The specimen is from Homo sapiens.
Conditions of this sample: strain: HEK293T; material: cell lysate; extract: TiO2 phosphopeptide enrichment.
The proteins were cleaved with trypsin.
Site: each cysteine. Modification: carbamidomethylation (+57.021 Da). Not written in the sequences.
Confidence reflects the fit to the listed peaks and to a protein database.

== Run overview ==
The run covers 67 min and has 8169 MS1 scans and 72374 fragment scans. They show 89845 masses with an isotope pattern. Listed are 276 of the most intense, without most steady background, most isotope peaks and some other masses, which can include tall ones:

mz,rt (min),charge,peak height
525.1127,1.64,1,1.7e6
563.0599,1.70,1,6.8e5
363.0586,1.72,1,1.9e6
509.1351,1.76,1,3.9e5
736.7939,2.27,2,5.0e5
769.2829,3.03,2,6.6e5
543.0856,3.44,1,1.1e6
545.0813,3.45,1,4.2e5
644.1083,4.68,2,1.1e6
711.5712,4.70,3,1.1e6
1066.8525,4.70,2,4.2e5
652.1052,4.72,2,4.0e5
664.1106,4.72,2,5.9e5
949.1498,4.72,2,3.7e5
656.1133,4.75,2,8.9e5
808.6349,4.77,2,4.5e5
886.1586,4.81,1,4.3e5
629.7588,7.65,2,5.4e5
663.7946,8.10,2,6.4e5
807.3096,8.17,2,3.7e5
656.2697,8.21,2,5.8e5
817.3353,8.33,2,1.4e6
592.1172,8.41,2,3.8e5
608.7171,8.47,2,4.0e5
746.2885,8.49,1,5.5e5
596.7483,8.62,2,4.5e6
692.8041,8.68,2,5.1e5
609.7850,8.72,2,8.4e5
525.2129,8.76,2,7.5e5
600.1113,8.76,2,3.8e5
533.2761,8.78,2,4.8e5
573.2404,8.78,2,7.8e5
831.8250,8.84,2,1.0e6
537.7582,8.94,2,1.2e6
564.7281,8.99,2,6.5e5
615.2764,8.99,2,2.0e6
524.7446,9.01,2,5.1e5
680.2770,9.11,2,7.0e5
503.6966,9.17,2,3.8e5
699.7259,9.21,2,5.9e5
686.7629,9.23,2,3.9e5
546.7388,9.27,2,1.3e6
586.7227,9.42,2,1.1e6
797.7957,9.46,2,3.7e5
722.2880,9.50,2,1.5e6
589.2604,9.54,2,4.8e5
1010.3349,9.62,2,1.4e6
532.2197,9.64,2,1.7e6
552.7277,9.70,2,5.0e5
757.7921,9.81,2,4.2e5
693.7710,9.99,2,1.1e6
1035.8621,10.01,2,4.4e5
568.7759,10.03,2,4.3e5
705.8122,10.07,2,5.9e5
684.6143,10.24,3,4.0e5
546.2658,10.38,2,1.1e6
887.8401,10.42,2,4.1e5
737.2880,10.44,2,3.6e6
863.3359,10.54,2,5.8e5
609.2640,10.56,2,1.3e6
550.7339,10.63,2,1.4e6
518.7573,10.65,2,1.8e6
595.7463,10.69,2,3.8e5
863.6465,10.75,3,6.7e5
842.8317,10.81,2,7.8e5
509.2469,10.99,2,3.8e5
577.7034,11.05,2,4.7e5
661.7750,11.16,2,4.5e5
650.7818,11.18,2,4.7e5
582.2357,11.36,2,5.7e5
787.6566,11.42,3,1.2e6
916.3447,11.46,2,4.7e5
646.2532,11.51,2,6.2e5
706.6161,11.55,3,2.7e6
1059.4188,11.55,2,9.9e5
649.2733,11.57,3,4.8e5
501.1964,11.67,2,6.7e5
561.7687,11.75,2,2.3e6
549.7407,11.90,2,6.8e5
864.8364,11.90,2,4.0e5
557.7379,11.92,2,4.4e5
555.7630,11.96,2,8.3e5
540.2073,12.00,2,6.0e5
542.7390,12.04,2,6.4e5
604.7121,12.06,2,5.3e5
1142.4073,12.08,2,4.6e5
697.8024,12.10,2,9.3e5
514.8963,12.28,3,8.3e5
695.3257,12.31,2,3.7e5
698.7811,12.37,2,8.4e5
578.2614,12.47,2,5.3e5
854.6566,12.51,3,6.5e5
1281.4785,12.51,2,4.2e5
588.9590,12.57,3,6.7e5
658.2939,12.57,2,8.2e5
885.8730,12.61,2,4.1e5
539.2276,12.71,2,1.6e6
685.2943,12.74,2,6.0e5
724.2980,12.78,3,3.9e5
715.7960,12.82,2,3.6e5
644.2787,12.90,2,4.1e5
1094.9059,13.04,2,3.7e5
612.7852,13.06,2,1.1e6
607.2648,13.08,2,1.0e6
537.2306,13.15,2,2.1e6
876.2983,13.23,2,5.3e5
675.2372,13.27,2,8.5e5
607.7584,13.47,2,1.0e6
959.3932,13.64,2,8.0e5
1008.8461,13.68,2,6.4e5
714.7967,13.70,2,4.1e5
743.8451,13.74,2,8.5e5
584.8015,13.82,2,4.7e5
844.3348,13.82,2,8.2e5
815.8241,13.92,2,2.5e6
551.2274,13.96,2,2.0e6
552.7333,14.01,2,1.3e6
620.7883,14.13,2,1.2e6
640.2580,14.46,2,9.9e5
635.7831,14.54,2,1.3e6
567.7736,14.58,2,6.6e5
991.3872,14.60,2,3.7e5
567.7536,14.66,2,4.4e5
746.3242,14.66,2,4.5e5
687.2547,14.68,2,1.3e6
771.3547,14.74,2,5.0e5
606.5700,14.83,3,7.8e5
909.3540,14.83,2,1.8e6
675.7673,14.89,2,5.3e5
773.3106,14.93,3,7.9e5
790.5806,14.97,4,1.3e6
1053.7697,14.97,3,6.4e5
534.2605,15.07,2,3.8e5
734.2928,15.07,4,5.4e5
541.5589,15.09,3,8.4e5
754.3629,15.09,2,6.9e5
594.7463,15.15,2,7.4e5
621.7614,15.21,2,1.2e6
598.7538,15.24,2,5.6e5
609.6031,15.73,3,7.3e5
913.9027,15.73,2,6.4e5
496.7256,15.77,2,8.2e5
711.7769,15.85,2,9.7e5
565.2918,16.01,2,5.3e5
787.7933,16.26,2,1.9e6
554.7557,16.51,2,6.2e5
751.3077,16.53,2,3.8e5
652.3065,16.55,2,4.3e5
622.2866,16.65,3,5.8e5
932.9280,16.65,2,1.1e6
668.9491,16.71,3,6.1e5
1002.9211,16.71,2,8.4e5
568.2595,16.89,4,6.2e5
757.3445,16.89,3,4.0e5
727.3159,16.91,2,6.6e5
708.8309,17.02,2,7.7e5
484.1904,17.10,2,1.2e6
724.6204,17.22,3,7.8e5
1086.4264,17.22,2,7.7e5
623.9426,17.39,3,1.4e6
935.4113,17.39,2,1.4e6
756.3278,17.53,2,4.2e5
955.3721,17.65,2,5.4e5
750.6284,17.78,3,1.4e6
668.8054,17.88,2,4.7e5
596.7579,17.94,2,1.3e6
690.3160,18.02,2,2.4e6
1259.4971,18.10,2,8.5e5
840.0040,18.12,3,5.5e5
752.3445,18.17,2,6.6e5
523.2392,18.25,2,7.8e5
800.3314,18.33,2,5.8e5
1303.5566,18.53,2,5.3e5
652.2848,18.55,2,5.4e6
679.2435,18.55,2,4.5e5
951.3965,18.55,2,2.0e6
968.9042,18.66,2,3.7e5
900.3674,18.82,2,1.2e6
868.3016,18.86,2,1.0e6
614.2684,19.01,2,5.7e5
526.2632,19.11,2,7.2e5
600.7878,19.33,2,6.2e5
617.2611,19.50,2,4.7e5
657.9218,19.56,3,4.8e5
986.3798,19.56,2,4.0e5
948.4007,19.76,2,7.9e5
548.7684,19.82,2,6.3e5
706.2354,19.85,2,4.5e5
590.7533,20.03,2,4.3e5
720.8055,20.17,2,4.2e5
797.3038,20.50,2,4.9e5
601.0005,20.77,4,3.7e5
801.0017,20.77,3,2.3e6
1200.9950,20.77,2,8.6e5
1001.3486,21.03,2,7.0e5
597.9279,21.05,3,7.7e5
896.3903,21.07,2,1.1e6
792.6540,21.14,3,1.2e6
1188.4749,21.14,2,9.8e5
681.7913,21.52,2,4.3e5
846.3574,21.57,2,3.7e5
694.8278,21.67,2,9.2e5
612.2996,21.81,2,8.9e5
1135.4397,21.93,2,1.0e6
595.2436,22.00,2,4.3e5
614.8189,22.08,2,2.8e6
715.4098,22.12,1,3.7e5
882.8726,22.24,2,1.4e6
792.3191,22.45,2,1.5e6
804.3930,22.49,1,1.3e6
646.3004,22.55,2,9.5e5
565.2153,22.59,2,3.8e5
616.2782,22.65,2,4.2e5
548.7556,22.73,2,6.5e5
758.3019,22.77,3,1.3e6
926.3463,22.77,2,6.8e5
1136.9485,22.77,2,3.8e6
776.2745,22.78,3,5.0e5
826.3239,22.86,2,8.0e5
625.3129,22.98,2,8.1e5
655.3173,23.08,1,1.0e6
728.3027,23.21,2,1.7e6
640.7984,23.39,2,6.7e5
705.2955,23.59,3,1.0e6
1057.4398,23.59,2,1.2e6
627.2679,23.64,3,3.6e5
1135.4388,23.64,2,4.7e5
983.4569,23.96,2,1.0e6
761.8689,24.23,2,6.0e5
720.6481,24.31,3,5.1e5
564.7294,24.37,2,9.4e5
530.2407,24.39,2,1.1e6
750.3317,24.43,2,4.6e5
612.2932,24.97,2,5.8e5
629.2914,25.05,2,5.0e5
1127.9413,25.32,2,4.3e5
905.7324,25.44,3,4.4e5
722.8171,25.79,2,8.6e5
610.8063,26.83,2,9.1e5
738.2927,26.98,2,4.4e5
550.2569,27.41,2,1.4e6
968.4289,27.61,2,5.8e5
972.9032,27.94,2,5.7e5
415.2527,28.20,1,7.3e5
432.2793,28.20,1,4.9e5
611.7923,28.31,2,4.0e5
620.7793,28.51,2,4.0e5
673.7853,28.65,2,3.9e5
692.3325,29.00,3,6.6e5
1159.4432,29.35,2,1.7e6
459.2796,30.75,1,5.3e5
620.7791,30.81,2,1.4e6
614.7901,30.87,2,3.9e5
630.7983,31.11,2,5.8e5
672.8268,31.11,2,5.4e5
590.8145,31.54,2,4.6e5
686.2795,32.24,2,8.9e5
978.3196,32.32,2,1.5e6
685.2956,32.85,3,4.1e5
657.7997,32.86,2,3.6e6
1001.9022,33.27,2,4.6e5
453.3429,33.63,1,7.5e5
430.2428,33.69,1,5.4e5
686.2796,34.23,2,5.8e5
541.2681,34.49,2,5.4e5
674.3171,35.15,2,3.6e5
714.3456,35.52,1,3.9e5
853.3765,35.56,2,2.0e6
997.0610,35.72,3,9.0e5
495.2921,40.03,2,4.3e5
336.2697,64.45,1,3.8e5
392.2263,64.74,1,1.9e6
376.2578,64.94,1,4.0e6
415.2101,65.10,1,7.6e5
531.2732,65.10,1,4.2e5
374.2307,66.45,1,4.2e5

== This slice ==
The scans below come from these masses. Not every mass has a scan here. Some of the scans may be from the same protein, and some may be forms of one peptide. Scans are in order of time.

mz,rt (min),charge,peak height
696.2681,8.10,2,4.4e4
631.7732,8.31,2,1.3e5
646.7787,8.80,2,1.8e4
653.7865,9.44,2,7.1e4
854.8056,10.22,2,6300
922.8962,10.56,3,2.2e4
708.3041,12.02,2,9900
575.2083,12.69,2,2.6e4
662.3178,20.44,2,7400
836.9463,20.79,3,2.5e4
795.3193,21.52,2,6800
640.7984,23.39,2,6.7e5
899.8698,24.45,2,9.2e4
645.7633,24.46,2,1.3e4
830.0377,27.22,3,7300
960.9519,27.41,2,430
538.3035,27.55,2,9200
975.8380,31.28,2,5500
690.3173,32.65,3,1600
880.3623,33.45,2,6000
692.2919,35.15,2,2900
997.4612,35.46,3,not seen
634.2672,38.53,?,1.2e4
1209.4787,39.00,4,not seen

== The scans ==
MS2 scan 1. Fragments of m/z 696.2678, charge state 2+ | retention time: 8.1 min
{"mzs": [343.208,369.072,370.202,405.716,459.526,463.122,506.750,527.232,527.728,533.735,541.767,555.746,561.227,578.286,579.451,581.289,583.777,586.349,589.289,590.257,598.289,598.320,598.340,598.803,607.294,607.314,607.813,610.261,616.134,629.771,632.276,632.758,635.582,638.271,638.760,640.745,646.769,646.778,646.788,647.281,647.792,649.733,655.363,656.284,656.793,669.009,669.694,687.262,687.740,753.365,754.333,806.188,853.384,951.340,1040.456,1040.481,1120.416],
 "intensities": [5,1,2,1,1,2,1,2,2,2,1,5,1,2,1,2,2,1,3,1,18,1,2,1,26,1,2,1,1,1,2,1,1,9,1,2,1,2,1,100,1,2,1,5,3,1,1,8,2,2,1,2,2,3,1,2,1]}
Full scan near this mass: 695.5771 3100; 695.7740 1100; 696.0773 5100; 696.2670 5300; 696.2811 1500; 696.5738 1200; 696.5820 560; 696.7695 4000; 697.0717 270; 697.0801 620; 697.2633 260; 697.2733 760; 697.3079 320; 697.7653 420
Assigned peaks: y3 343.21, y5 586.35, y7²⁺ 405.72, y8²⁺ 527.23, y9²⁺ 555.75, b7 806.19, y6-H2O 655.36, y10-H3PO4²⁺ 590.26, b9-H3PO4 951.34, p-H3PO4²⁺ 647.28, p-H2O²⁺ 687.26, p-NH3²⁺ 687.74, y8²⁺ isotope 527.73
Putative peptide: GGS(ph)GY(ph)HSRSPAR
Confidence: 0.50
Also possible: GGS(ph)GYHSRS(ph)PAR, probability 0.25; GGS(ph)GYHS(ph)RSPAR, probability 0.25
Protein: Serine/arginine repetitive matrix protein 2 (SRRM2, Q9UQ35)

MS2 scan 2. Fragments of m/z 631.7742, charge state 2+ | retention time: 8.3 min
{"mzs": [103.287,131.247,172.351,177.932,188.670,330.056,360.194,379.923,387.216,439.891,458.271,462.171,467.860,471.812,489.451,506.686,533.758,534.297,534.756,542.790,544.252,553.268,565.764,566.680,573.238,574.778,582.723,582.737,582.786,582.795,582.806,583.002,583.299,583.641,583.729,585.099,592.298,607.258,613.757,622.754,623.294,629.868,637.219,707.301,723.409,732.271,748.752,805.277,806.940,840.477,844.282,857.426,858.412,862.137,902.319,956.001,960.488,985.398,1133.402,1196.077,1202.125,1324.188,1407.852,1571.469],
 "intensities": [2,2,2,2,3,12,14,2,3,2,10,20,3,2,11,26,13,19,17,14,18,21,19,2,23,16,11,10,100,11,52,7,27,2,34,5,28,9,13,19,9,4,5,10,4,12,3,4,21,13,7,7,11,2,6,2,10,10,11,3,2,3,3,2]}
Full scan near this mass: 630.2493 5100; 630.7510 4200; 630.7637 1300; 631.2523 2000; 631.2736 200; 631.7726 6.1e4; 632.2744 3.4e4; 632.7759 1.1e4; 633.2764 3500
Assigned peaks: y4 458.27, b6 805.28, b7 902.32, y5-H2O 607.26, b6-H3PO4 707.30, p-H3PO4²⁺ 582.79
Putative peptide: S(ph)RSRAS(ph)PVSR
Confidence: 0.40
Also possible: SRS(ph)RAS(ph)PVSR, probability 0.15; another sequence or form, probability 0.45
Protein: Serine/arginine repetitive matrix protein 2 (SRRM2, Q9UQ35), if the peptide is right

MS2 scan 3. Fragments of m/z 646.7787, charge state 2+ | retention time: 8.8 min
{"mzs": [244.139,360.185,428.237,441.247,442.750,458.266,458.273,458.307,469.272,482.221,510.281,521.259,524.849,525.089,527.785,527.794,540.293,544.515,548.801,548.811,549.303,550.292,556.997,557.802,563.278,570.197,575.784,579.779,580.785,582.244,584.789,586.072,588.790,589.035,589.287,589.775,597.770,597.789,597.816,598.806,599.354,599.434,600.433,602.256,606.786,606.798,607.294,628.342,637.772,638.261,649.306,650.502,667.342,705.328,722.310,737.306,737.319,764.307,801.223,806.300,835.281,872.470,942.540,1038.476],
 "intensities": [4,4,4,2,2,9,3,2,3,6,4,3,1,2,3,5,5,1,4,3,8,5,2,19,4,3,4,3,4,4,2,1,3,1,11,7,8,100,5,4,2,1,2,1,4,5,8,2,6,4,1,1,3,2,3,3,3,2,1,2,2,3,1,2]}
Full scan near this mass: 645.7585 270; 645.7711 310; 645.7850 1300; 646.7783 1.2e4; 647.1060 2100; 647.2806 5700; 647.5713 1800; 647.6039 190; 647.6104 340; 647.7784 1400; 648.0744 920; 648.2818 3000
Assigned peaks: y4 458.27, y9²⁺ 563.28, b6 835.28, y2-H2O 244.14, y4-NH3 441.25, y6-H3PO4 628.34, b4-H3PO4 469.27, b6-H3PO4 737.31, p-H3PO4²⁺ 597.79, p-H2O²⁺ 637.77, p-NH3²⁺ 638.26
Putative peptide: S(ph)RSRTS(ph)PVSR
Confidence: 0.40
Also possible: SRS(ph)RTS(ph)PVSR, probability 0.30; S(ph)RSRT(ph)SPVSR, probability 0.05; SRS(ph)RT(ph)SPVSR, probability 0.05; another sequence or form, probability 0.20
Protein: Serine/arginine repetitive matrix protein 2 (SRRM2, Q9UQ35)

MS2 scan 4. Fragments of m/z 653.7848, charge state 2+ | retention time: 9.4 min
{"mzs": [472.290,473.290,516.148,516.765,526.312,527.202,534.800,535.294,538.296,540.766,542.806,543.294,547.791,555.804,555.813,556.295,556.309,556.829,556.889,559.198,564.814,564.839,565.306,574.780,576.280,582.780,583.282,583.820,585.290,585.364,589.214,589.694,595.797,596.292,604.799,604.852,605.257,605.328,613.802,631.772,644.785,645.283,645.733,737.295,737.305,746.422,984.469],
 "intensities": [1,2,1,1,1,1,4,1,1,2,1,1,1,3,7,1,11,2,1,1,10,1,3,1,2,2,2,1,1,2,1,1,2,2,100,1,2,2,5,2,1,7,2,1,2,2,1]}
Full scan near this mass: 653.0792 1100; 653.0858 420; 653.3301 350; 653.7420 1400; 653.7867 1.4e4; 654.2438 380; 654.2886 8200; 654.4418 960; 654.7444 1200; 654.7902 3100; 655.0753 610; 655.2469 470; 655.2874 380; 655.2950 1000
Assigned peaks: y4 472.29, b6-H3PO4 737.31, p-H3PO4²⁺ 604.80, p-H2O²⁺ 644.79, p-NH3²⁺ 645.28
Putative peptide: S(ph)RSRTS(ph)PVTR
Confidence: 0.30
Also possible: SRS(ph)RTS(ph)PVTR, probability 0.10; S(ph)RS(ph)RTSPVTR, probability 0.05; another sequence or form, probability 0.55
Protein: Serine/arginine repetitive matrix protein 2 (SRRM2, Q9UQ35), if the peptide is right

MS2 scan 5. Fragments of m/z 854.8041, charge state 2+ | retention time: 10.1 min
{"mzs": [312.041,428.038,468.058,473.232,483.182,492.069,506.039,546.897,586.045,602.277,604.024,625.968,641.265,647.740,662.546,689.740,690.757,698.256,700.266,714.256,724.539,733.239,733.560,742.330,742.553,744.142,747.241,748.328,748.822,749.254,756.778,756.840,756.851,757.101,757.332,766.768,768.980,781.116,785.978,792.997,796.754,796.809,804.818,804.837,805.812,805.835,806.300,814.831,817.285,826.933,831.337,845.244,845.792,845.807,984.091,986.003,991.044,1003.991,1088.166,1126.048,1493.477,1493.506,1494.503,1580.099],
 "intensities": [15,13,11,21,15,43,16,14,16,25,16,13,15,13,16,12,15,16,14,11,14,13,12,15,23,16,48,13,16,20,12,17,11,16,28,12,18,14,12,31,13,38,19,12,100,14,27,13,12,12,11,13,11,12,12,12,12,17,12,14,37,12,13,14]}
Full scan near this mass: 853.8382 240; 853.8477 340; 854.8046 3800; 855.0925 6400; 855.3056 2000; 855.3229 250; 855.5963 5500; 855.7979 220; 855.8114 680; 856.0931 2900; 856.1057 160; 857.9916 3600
Assigned peaks: y5 473.23, y6 602.28, y13 1493.48, y13²⁺ 747.24, y7-NH3 700.27, y13-H3PO4²⁺ 698.26, b7-H2O 845.24, p-H3PO4²⁺ 805.81, p-H2O²⁺ 845.79
Putative peptide: SKPSS(ph)S(ph)EEDEGPGDK
Confidence: 0.30
Also possible: SKPS(ph)S(ph)SEEDEGPGDK, probability 0.15; SKPS(ph)SS(ph)EEDEGPGDK, probability 0.10; another sequence or form, probability 0.45
Protein: DNA repair protein complementing XP-C cells (XPC, Q01831), if the peptide is right

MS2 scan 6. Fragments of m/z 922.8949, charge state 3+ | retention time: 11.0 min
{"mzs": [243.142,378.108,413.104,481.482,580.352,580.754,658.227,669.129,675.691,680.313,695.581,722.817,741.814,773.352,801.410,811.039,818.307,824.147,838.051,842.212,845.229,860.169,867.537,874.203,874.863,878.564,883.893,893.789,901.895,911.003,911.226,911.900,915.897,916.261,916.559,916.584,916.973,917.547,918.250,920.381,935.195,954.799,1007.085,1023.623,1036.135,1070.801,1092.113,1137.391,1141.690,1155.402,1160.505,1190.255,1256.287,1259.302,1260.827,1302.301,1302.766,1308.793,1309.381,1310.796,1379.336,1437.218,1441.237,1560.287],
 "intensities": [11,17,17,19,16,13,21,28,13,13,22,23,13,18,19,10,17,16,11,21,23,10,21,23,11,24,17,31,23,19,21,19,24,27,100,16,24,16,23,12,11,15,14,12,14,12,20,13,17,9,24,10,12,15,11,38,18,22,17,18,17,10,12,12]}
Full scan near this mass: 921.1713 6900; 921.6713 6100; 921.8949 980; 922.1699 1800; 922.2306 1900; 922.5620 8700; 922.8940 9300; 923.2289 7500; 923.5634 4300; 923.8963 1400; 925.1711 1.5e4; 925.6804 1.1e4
Assigned peaks: no assignments
Putative peptide: unidentified

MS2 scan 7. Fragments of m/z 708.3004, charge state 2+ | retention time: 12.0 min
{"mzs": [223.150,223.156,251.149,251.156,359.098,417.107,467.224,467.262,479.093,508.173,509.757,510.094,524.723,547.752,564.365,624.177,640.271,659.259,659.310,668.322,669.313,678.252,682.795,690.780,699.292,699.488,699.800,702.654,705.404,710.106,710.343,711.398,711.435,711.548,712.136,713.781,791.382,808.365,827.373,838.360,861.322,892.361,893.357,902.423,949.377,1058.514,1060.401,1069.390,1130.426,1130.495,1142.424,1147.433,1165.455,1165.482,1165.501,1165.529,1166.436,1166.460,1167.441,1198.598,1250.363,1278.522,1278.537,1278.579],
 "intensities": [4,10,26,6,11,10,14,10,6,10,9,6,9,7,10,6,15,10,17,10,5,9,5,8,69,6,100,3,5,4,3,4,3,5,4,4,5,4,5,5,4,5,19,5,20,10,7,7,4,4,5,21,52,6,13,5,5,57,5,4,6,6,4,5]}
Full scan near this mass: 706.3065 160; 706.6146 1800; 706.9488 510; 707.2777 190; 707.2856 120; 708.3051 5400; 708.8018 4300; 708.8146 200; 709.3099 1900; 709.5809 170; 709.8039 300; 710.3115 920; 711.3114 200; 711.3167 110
Assigned peaks: y7 892.36, y8 949.38, y10 1165.46, y11 1278.54, b2 251.15, b4 467.22, b9 1069.39, y5-H2O 659.26, y9-H2O 1060.40, y10-H2O 1147.43, b8-H2O 808.37, a2 223.16, p-H3PO4²⁺ 659.31, p-H2O²⁺ 699.29, p-NH3²⁺ 699.80
Putative peptide: HLSEGTNSY(ph)ATR
Confidence: 0.90
Protein: MORC family CW-type zinc finger protein 3 (MORC3, Q14149)

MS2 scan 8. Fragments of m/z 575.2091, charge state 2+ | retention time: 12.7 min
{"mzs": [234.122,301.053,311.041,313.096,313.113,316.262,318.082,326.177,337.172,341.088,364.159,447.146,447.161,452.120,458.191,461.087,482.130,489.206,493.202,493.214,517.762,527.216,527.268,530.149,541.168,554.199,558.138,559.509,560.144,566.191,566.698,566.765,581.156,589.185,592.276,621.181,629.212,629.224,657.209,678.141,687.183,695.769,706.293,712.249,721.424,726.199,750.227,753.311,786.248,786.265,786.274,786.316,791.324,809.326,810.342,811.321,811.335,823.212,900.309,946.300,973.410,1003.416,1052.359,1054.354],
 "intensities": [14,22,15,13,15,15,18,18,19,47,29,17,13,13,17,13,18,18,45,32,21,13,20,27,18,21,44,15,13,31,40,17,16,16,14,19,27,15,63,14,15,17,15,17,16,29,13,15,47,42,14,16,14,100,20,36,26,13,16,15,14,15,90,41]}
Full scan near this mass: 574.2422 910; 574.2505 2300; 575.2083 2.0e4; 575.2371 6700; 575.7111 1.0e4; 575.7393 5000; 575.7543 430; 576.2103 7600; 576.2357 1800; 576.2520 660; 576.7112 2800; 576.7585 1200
Assigned peaks: y3 364.16, y4 493.20, y5 592.28, y7 809.33, y8 1052.36, b2 341.09, b4 558.14, b5 657.21, b6 786.25, b7 946.30, y7-H2O 791.32, a2 313.10, a5 629.21, p-NH3²⁺ 566.70, internal Y(ph)GC 461.09
Putative peptide: PY(ph)GCVECGK
Confidence: 0.90
Also possible: PY(ph)GCIDCGK, probability 0.10
Protein: Zinc finger protein 24 (ZNF24, P17028)

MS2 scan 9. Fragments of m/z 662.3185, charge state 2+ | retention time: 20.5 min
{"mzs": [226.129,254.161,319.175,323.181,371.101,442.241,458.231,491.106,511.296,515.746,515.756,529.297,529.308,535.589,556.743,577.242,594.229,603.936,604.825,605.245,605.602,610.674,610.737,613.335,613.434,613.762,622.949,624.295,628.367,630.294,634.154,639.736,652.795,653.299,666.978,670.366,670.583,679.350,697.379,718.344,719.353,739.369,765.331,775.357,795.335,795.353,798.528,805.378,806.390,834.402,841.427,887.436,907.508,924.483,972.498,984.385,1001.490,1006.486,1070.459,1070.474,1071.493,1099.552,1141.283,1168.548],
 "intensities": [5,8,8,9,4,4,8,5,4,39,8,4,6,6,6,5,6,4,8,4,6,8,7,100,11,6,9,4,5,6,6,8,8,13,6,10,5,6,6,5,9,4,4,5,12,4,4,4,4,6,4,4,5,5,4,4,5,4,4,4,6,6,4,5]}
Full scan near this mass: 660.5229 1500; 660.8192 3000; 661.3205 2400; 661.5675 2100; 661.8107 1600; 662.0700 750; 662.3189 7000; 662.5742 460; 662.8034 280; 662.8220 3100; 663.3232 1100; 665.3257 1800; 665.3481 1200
Assigned peaks: y5 529.30, y6 628.37, y7 795.35, y10 1070.47, b2 254.16, b7 795.34, y7-H3PO4 697.38, y10-H3PO4 972.50, b3-H2O 323.18, b9-H3PO4 907.51, p-H3PO4²⁺ 613.34
Putative peptide: RPSSTS(ph)VPLGDK
Confidence: 0.50
Also possible: RPS(ph)STSVPLGDK, probability 0.25; RPSS(ph)TSVPLGDK, probability 0.10; RPSST(ph)SVPLGDK, probability 0.05
Protein: Nuclear distribution protein nudE homolog 1 (NDE1, Q9NXR1)

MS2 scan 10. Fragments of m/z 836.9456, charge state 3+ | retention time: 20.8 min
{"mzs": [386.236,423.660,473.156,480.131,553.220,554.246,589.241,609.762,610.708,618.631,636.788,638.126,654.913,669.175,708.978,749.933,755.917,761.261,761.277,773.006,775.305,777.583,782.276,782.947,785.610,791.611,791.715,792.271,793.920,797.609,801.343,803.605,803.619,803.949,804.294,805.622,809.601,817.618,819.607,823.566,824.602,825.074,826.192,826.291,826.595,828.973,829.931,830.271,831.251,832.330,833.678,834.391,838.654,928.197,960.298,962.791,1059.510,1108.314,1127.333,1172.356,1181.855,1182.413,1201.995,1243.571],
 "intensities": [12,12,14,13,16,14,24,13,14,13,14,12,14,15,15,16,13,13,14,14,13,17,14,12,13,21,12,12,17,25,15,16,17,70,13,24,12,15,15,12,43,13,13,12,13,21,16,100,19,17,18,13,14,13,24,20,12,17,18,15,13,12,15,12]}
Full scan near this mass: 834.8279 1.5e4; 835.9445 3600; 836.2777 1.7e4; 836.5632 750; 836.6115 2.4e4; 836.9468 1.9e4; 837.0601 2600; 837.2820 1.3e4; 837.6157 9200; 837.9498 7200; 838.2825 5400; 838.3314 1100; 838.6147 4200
Assigned peaks: no assignments
Putative peptide: no peptide assigned

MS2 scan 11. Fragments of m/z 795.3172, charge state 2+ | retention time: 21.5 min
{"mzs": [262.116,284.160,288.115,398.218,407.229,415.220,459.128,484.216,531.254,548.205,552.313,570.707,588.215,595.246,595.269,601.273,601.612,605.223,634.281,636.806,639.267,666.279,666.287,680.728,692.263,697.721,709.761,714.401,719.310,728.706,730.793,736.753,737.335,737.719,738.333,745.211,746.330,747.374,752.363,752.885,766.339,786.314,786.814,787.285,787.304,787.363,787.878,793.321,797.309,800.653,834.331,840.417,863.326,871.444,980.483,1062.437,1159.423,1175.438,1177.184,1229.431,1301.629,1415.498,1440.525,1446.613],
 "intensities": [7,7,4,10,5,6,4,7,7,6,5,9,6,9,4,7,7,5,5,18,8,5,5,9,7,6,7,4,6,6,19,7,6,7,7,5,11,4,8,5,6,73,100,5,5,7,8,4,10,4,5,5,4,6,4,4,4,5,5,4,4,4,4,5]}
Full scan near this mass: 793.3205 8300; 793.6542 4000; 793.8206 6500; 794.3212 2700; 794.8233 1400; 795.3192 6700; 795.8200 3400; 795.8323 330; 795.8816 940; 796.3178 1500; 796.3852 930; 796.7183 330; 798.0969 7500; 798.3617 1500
Assigned peaks: y8 1175.44, y8²⁺ 588.22, y9²⁺ 666.28, y10²⁺ 730.79, b9 1229.43, b10 1415.50, p-H3PO4²⁺ 746.33, p-H2O²⁺ 786.31, p-NH3²⁺ 786.81
Putative peptide: EERPEEY(ph)ESWR
Confidence: 0.90
Also possible: EERPEEYES(ph)WR, probability 0.05
Protein: Elongin-A (ELOA, Q14241)

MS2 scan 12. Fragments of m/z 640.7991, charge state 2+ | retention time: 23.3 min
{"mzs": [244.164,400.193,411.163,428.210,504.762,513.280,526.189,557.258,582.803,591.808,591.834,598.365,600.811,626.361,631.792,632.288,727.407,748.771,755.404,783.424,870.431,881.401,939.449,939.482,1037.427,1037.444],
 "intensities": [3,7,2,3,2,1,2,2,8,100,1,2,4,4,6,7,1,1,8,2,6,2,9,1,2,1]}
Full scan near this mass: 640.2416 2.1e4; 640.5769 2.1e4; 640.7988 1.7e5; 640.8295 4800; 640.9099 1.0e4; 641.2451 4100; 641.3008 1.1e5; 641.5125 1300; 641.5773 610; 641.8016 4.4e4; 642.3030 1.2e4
Assigned peaks: y2 244.16, y3 411.16, y4 526.19, y7 881.40, b4 400.19, b5 513.28, b6 626.36, b7 755.40, b8 870.43, b9 1037.43, y4-H3PO4 428.21, y5-H3PO4 557.26, y7-H3PO4 783.42, b9-H3PO4 939.45, a6 598.37, a7 727.41, p-H3PO4²⁺ 591.81, p-H2O²⁺ 631.79, p-NH3²⁺ 632.29
Putative peptide: RAGDLLEDS(ph)PK
Confidence: 0.99
Protein: Hepatoma-derived growth factor (HDGF, P51858)

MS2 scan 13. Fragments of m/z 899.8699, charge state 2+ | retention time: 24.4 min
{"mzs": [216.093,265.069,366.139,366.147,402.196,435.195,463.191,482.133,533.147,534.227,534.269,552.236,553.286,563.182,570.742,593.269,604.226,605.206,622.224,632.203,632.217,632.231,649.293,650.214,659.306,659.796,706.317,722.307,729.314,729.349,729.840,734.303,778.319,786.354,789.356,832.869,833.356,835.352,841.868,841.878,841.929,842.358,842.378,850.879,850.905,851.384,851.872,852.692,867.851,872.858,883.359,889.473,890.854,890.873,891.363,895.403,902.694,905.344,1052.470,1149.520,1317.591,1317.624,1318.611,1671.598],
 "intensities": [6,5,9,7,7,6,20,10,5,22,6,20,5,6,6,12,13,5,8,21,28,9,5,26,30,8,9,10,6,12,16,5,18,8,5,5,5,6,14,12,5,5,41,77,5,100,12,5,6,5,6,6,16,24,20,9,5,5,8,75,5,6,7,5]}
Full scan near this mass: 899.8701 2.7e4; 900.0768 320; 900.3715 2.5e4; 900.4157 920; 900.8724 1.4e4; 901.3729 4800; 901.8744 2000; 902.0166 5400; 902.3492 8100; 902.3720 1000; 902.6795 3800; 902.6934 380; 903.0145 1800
Assigned peaks: y5 593.27, y6 722.31, y10 1052.47, y11 1149.52, y13 1317.62, y13²⁺ 659.31, y15²⁺ 778.32, y16²⁺ 835.35, b4 482.13, b6 650.21, b9 905.34, y14-NH3²⁺ 734.30, y15-H3PO4²⁺ 729.35, y16-H3PO4²⁺ 786.35, b6-H3PO4 552.24, b6-H2O 632.20, b7-H3PO4 649.29, b8-H3PO4 706.32, a6 622.22, p-H3PO4²⁺ 850.88, p-H2O²⁺ 890.87, p-NH3²⁺ 891.36, p-H3PO4²⁺ isotope 851.38
Putative peptide: ENAS(ph)PAPGTTAEEAMSR
Confidence: 0.99
Protein: Large proline-rich protein BAG6 (BAG6, P46379)

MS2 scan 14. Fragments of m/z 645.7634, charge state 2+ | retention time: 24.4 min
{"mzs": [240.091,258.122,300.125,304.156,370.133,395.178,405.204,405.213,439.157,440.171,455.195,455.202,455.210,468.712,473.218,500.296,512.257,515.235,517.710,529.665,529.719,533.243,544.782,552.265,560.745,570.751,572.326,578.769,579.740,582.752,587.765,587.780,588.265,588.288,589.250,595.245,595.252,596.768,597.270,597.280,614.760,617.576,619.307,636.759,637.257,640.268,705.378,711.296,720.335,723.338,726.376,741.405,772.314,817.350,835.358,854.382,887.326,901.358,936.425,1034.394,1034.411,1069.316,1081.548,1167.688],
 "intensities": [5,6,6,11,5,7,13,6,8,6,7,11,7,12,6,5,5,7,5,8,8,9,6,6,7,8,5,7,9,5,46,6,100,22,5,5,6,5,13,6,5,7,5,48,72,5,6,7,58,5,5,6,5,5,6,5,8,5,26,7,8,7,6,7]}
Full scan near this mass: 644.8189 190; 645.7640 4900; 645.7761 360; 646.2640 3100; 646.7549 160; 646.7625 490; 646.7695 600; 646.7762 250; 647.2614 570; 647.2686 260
Assigned peaks: y2 304.16, y3 405.21, y6 720.34, y7 887.33, y8 1034.39, y8²⁺ 517.71, y7-H3PO4²⁺ 395.18, y8-H3PO4 936.43, y8-H3PO4²⁺ 468.71, b4-H3PO4 473.22, p-H3PO4²⁺ 596.77, p-H2O²⁺ 636.76, p-NH3²⁺ 637.26
Putative peptide: QQFS(ph)PSMTER
Confidence: 0.99
Protein: E3 ubiquitin-protein ligase DTX3L (DTX3L, Q8TDB6)

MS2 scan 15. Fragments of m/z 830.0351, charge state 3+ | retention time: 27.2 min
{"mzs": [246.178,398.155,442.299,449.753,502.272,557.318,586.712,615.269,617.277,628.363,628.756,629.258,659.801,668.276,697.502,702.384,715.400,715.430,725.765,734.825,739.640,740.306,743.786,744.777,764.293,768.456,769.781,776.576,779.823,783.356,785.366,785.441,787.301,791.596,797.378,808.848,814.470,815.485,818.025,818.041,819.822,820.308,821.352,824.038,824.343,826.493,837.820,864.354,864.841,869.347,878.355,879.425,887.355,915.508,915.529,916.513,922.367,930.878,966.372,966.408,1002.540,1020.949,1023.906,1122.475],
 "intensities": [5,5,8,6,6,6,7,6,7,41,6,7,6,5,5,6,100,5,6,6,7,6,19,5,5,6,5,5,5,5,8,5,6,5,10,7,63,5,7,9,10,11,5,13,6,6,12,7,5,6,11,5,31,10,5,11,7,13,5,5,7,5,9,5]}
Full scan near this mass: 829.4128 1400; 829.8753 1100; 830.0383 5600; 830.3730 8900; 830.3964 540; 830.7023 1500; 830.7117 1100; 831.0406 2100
Assigned peaks: y2 246.18, y4 442.30, y6 628.36, y7 715.40, y8 814.47, y9 915.51, y10 1002.54, b5 617.28, b13²⁺ 743.79, b14²⁺ 787.30, b15²⁺ 837.82, b16²⁺ 887.36, b17²⁺ 930.88, b18²⁺ 966.41, b19²⁺ 1023.91, y9-NH3²⁺ 449.75, b16-H2O²⁺ 878.36, b17-NH3²⁺ 922.37, p-H3PO4³⁺ 797.38, p-H2O³⁺ 824.04, y9 isotope 916.51
Putative peptide: EEETKTS(ph)NGDLSDSTVSADPVVK
Confidence: 0.30
Also possible: EEETKTSNGDLS(ph)DSTVSADPVVK, probability 0.30; EEETKT(ph)SNGDLSDSTVSADPVVK, probability 0.20; EEET(ph)KTSNGDLSDSTVSADPVVK, probability 0.05
Protein: WASH complex subunit 4 (WASHC4, Q2M389)

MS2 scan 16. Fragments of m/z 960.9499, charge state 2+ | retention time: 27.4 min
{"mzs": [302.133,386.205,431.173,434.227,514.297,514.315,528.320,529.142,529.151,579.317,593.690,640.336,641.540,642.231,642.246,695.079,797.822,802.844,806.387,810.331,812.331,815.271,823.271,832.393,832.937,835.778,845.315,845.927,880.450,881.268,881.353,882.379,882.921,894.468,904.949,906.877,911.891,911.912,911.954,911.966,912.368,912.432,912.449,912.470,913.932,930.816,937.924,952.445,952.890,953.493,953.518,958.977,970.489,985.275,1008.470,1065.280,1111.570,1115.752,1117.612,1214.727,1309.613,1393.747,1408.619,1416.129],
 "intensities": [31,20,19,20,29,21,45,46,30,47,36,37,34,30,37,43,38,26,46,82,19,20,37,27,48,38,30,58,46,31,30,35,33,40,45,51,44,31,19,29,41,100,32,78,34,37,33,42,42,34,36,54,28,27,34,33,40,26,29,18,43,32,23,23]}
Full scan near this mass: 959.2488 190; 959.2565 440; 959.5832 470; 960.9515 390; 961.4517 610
Assigned peaks: y4 529.15, y5 642.23, y7 810.33, y8 881.35, y16²⁺ 832.39, b4 386.21, b5 514.30, b10 953.49, b12 1111.57, b14²⁺ 640.34, y3-H3PO4 302.13, y4-H3PO4 431.17, y14-H3PO4 1309.61, y17-H3PO4²⁺ 832.94, p-H3PO4²⁺ 911.97, p-NH3²⁺ 952.45
Putative peptide: SAVQKPPSTGSAPAIES(ph)VD
Confidence: 0.99
Protein: Gamma-taxilin (TXLNG, Q9NUQ3)

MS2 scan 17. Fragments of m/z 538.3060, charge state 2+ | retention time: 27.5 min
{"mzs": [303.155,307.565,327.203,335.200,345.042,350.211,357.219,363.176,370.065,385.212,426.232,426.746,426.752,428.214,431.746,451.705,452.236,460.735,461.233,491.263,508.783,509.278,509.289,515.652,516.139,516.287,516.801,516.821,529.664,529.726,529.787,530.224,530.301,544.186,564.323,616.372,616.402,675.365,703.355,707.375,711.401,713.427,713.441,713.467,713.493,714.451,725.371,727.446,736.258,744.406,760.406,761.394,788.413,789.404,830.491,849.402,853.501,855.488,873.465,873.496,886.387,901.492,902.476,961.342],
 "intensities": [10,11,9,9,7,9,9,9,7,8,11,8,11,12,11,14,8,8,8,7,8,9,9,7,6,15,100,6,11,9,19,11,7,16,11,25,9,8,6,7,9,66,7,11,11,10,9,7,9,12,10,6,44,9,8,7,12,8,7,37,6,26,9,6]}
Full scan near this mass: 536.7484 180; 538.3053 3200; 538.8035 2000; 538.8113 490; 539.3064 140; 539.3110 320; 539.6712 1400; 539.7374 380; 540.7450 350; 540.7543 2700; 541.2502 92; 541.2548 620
Assigned peaks: no assignments
Putative peptide: none found

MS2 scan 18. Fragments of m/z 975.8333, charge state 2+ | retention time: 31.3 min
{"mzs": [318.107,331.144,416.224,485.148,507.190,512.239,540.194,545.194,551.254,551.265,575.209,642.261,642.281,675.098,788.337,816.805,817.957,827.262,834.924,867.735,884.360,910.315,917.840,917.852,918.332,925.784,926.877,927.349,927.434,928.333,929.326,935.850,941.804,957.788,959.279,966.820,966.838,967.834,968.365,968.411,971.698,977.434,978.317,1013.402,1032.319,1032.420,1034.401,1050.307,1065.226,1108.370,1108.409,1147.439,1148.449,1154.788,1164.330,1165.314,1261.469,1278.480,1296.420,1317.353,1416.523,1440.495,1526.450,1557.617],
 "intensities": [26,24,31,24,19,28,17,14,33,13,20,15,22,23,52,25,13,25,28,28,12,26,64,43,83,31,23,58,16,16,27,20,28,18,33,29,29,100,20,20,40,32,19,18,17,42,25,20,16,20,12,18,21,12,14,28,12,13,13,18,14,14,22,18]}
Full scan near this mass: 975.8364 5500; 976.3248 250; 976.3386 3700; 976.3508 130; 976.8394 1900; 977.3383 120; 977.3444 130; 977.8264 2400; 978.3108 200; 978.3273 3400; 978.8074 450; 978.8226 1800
Assigned peaks: y4 512.24, y6 788.34, y8 1032.42, y9 1147.44, y10 1278.48, y15²⁺ 910.32, b3 318.11, b13 1526.45, y10-NH3 1261.47, b6-H3PO4 575.21, p-H2O²⁺ 966.84, y9 isotope 1148.45
Putative peptide: MADTS(ph)SMDEDFESDYK
Confidence: 0.50
Also possible: MADTSS(ph)MDEDFESDYK, probability 0.25; MADT(ph)SSMDEDFESDYK, probability 0.20
Protein: Ubiquitin carboxyl-terminal hydrolase 32 (USP32, Q8NFA0)

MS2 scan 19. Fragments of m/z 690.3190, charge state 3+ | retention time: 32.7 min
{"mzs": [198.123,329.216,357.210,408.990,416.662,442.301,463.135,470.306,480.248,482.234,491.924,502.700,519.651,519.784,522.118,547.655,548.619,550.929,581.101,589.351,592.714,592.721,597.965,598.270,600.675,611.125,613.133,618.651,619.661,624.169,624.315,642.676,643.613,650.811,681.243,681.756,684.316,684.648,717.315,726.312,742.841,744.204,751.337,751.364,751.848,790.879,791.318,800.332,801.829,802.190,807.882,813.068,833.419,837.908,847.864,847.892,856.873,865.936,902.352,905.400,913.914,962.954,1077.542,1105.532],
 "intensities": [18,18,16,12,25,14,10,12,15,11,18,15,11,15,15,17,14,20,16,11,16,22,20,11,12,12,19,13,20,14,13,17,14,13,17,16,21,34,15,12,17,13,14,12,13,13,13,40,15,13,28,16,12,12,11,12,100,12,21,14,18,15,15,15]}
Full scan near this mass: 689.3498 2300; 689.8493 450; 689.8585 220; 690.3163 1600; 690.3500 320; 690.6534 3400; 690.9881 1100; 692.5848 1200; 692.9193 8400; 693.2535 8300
Assigned peaks: y8 902.35, y15²⁺ 800.33, y16²⁺ 856.87, y18²⁺ 962.95, b4 357.21, b5 470.31, b17²⁺ 847.86, y11-H3PO4 1105.53, y15-H3PO4²⁺ 751.34, y15-H2O²⁺ 791.32, y16-H3PO4²⁺ 807.88, a5 442.30, p-H2O³⁺ 684.32, p-NH3³⁺ 684.65
Putative peptide: GSVILDSGHLSTASS(ph)SDDLK
Confidence: 0.35
Also possible: GSVILDSGHLSTAS(ph)SSDDLK, probability 0.25; GSVILDSGHLSTASSS(ph)DDLK, probability 0.15; GSVILDSGHLS(ph)TASSSDDLK, probability 0.05; another sequence or form, probability 0.20
Protein: Unconventional myosin-XVIIIa (MYO18A, Q92614)

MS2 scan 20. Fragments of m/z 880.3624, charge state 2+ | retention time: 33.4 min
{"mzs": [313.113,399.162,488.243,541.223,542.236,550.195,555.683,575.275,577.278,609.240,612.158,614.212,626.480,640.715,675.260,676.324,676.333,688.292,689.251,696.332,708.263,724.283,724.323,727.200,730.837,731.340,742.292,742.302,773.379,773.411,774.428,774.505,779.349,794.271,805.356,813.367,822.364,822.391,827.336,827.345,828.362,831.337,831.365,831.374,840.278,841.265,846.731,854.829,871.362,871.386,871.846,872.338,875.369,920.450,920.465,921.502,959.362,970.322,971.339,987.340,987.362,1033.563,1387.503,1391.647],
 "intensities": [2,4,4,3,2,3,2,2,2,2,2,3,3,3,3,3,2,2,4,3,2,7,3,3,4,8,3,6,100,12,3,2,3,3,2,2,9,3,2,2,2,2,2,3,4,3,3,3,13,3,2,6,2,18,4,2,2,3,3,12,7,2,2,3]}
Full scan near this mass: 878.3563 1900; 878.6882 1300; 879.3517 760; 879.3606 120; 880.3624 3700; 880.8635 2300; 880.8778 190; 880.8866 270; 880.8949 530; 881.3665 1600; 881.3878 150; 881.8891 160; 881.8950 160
Assigned peaks: y4 488.24, y5 575.28, y6 676.32, y7 773.38, y8 920.45, y12 1391.65, y12²⁺ 696.33, b5 612.16, b6 727.20, b7 840.28, b8 987.34, b12 1387.50, y13-H3PO4²⁺ 730.84, b4-H3PO4 399.16, b7-H3PO4 742.30, b8-NH3 970.32, p-H3PO4²⁺ 831.37, p-H2O²⁺ 871.36, p-NH3²⁺ 871.85
Putative peptide: NSS(ph)QDDLFPTSDTPR
Confidence: 0.85
Also possible: NS(ph)SQDDLFPTSDTPR, probability 0.15
Protein: RNA polymerase II-associated protein 3 (RPAP3, Q9H6T3)

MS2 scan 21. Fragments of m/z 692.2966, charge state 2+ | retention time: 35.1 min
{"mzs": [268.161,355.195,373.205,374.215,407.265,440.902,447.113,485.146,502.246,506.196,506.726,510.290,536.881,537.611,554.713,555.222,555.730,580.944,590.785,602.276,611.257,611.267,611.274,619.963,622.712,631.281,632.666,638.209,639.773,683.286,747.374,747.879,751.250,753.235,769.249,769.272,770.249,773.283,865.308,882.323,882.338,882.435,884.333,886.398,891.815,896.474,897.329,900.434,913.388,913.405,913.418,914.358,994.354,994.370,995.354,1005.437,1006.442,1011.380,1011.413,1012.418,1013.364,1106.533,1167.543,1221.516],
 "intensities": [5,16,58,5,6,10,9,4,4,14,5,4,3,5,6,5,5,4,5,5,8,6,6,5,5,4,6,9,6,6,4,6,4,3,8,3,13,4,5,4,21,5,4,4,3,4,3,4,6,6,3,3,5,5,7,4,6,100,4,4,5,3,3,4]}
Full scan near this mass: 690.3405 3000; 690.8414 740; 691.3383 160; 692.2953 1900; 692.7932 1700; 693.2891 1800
Assigned peaks: y4 373.21, y5 502.25, y9 900.43, b5 638.21, b6 769.25, b7 882.34, b8 1011.38, b8²⁺ 506.20, b9²⁺ 554.71, b10 1221.52, b10²⁺ 611.26, b11²⁺ 639.77, y4-H2O 355.20, y9-H2O 882.44, b6-H2O 751.25, b7-NH3 865.31, b8-H3PO4 913.41, b8-NH3 994.35, b11-H3PO4²⁺ 590.79, p-H2O²⁺ 683.29
Putative peptide: CRS(ph)PGMLEPLGS
Confidence: 0.99
Protein: Serine/arginine repetitive matrix protein 2 (SRRM2, Q9UQ35)

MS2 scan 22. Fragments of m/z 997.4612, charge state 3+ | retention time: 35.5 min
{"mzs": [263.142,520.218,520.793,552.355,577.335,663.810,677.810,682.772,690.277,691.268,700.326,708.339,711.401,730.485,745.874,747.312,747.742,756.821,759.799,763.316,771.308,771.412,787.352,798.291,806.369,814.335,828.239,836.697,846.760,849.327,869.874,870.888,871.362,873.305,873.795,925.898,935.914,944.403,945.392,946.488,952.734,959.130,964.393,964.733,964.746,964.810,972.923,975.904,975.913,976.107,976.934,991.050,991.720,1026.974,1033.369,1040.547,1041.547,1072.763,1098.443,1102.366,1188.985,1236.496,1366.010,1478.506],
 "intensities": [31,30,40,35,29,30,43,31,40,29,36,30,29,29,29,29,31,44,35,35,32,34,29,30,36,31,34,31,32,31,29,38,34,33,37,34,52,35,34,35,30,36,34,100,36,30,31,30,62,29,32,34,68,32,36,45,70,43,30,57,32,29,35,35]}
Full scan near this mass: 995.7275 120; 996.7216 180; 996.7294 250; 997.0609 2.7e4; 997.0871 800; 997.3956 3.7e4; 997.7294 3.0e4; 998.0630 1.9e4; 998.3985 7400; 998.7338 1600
Assigned peaks: y6 711.40, y9 1040.55, b13²⁺ 747.31, b17²⁺ 975.91, p-H3PO4³⁺ 964.81
Putative peptide: KEEPEPET(ph)EAVSSSQEIPTMPQPIEK
Confidence: 0.15
Also possible: KEEPEPETEAVSS(ph)SQEIPTMPQPIEK, probability 0.15; KEEPEPETEAVS(ph)SSQEIPTMPQPIEK, probability 0.10; KEEPEPETEAVSSS(ph)QEIPTMPQPIEK, probability 0.10; another sequence or form, probability 0.50
Protein: Zinc finger MYND domain-containing protein 11 (ZMYND11, Q15326), if the peptide is right

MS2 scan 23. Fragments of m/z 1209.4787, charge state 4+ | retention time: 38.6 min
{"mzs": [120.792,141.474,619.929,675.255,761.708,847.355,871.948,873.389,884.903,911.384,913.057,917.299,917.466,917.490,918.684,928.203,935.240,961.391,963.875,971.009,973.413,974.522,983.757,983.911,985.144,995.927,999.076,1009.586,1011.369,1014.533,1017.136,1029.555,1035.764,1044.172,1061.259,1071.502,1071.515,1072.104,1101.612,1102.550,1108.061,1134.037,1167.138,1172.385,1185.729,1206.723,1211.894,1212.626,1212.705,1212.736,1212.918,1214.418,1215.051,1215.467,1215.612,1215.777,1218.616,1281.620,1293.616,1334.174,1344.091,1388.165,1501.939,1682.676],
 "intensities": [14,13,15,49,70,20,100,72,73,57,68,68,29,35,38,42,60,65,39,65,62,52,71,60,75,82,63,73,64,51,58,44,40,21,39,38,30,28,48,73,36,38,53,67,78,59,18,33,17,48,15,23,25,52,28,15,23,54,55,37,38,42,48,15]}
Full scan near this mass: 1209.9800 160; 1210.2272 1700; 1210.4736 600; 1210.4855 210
Assigned peaks: no assignments
Putative peptide: unknown

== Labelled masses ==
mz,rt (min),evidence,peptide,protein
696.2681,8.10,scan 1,GGS(ph)GY(ph)HSRSPAR (site uncertain),SRRM2
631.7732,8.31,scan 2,S(ph)RSRAS(ph)PVSR (only a guess),"SRRM2, if the peptide is right"
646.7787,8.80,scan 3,S(ph)RSRTS(ph)PVSR (site uncertain),SRRM2
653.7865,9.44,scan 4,S(ph)RSRTS(ph)PVTR (only a guess),"SRRM2, if the peptide is right"
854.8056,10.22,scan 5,SKPSS(ph)S(ph)EEDEGPGDK (only a guess),"XPC, if the peptide is right"
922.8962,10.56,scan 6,no label,-
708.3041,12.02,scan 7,HLSEGTNSY(ph)ATR,MORC3
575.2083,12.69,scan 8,PY(ph)GCVECGK,ZNF24
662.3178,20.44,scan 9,RPSSTS(ph)VPLGDK (site uncertain),NDE1
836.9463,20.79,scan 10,no label,-
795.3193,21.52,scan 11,EERPEEY(ph)ESWR (site uncertain),ELOA
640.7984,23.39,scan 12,RAGDLLEDS(ph)PK,HDGF
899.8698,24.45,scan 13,ENAS(ph)PAPGTTAEEAMSR,BAG6
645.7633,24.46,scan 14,QQFS(ph)PSMTER,DTX3L
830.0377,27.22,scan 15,EEETKTS(ph)NGDLSDSTVSADPVVK (site uncertain),WASHC4
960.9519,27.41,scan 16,SAVQKPPSTGSAPAIES(ph)VD,TXLNG
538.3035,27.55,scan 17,no label,-
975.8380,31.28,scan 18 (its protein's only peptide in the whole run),MADTS(ph)SMDEDFESDYK (site uncertain),USP32 (rests on one peptide)
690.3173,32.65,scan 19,GSVILDSGHLSTASS(ph)SDDLK (site uncertain),MYO18A
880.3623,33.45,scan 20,NSS(ph)QDDLFPTSDTPR (site uncertain),RPAP3
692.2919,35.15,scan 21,CRS(ph)PGMLEPLGS,SRRM2
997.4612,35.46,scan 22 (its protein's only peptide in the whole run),KEEPEPET(ph)EAVSSSQEIPTMPQPIEK (only a guess),"ZMYND11, if the peptide is right (rests on one peptide)"
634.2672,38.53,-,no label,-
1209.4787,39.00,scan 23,no label,-

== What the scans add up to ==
- Scans 1, 3 and 21: 3 peptides of Serine/arginine repetitive matrix protein 2 (SRRM2, Q9UQ35). These scans cover residues 1816-1827, 1888-1897 and 2130-2141 of its 2752 residues. Scans 2 and 4 may belong here too.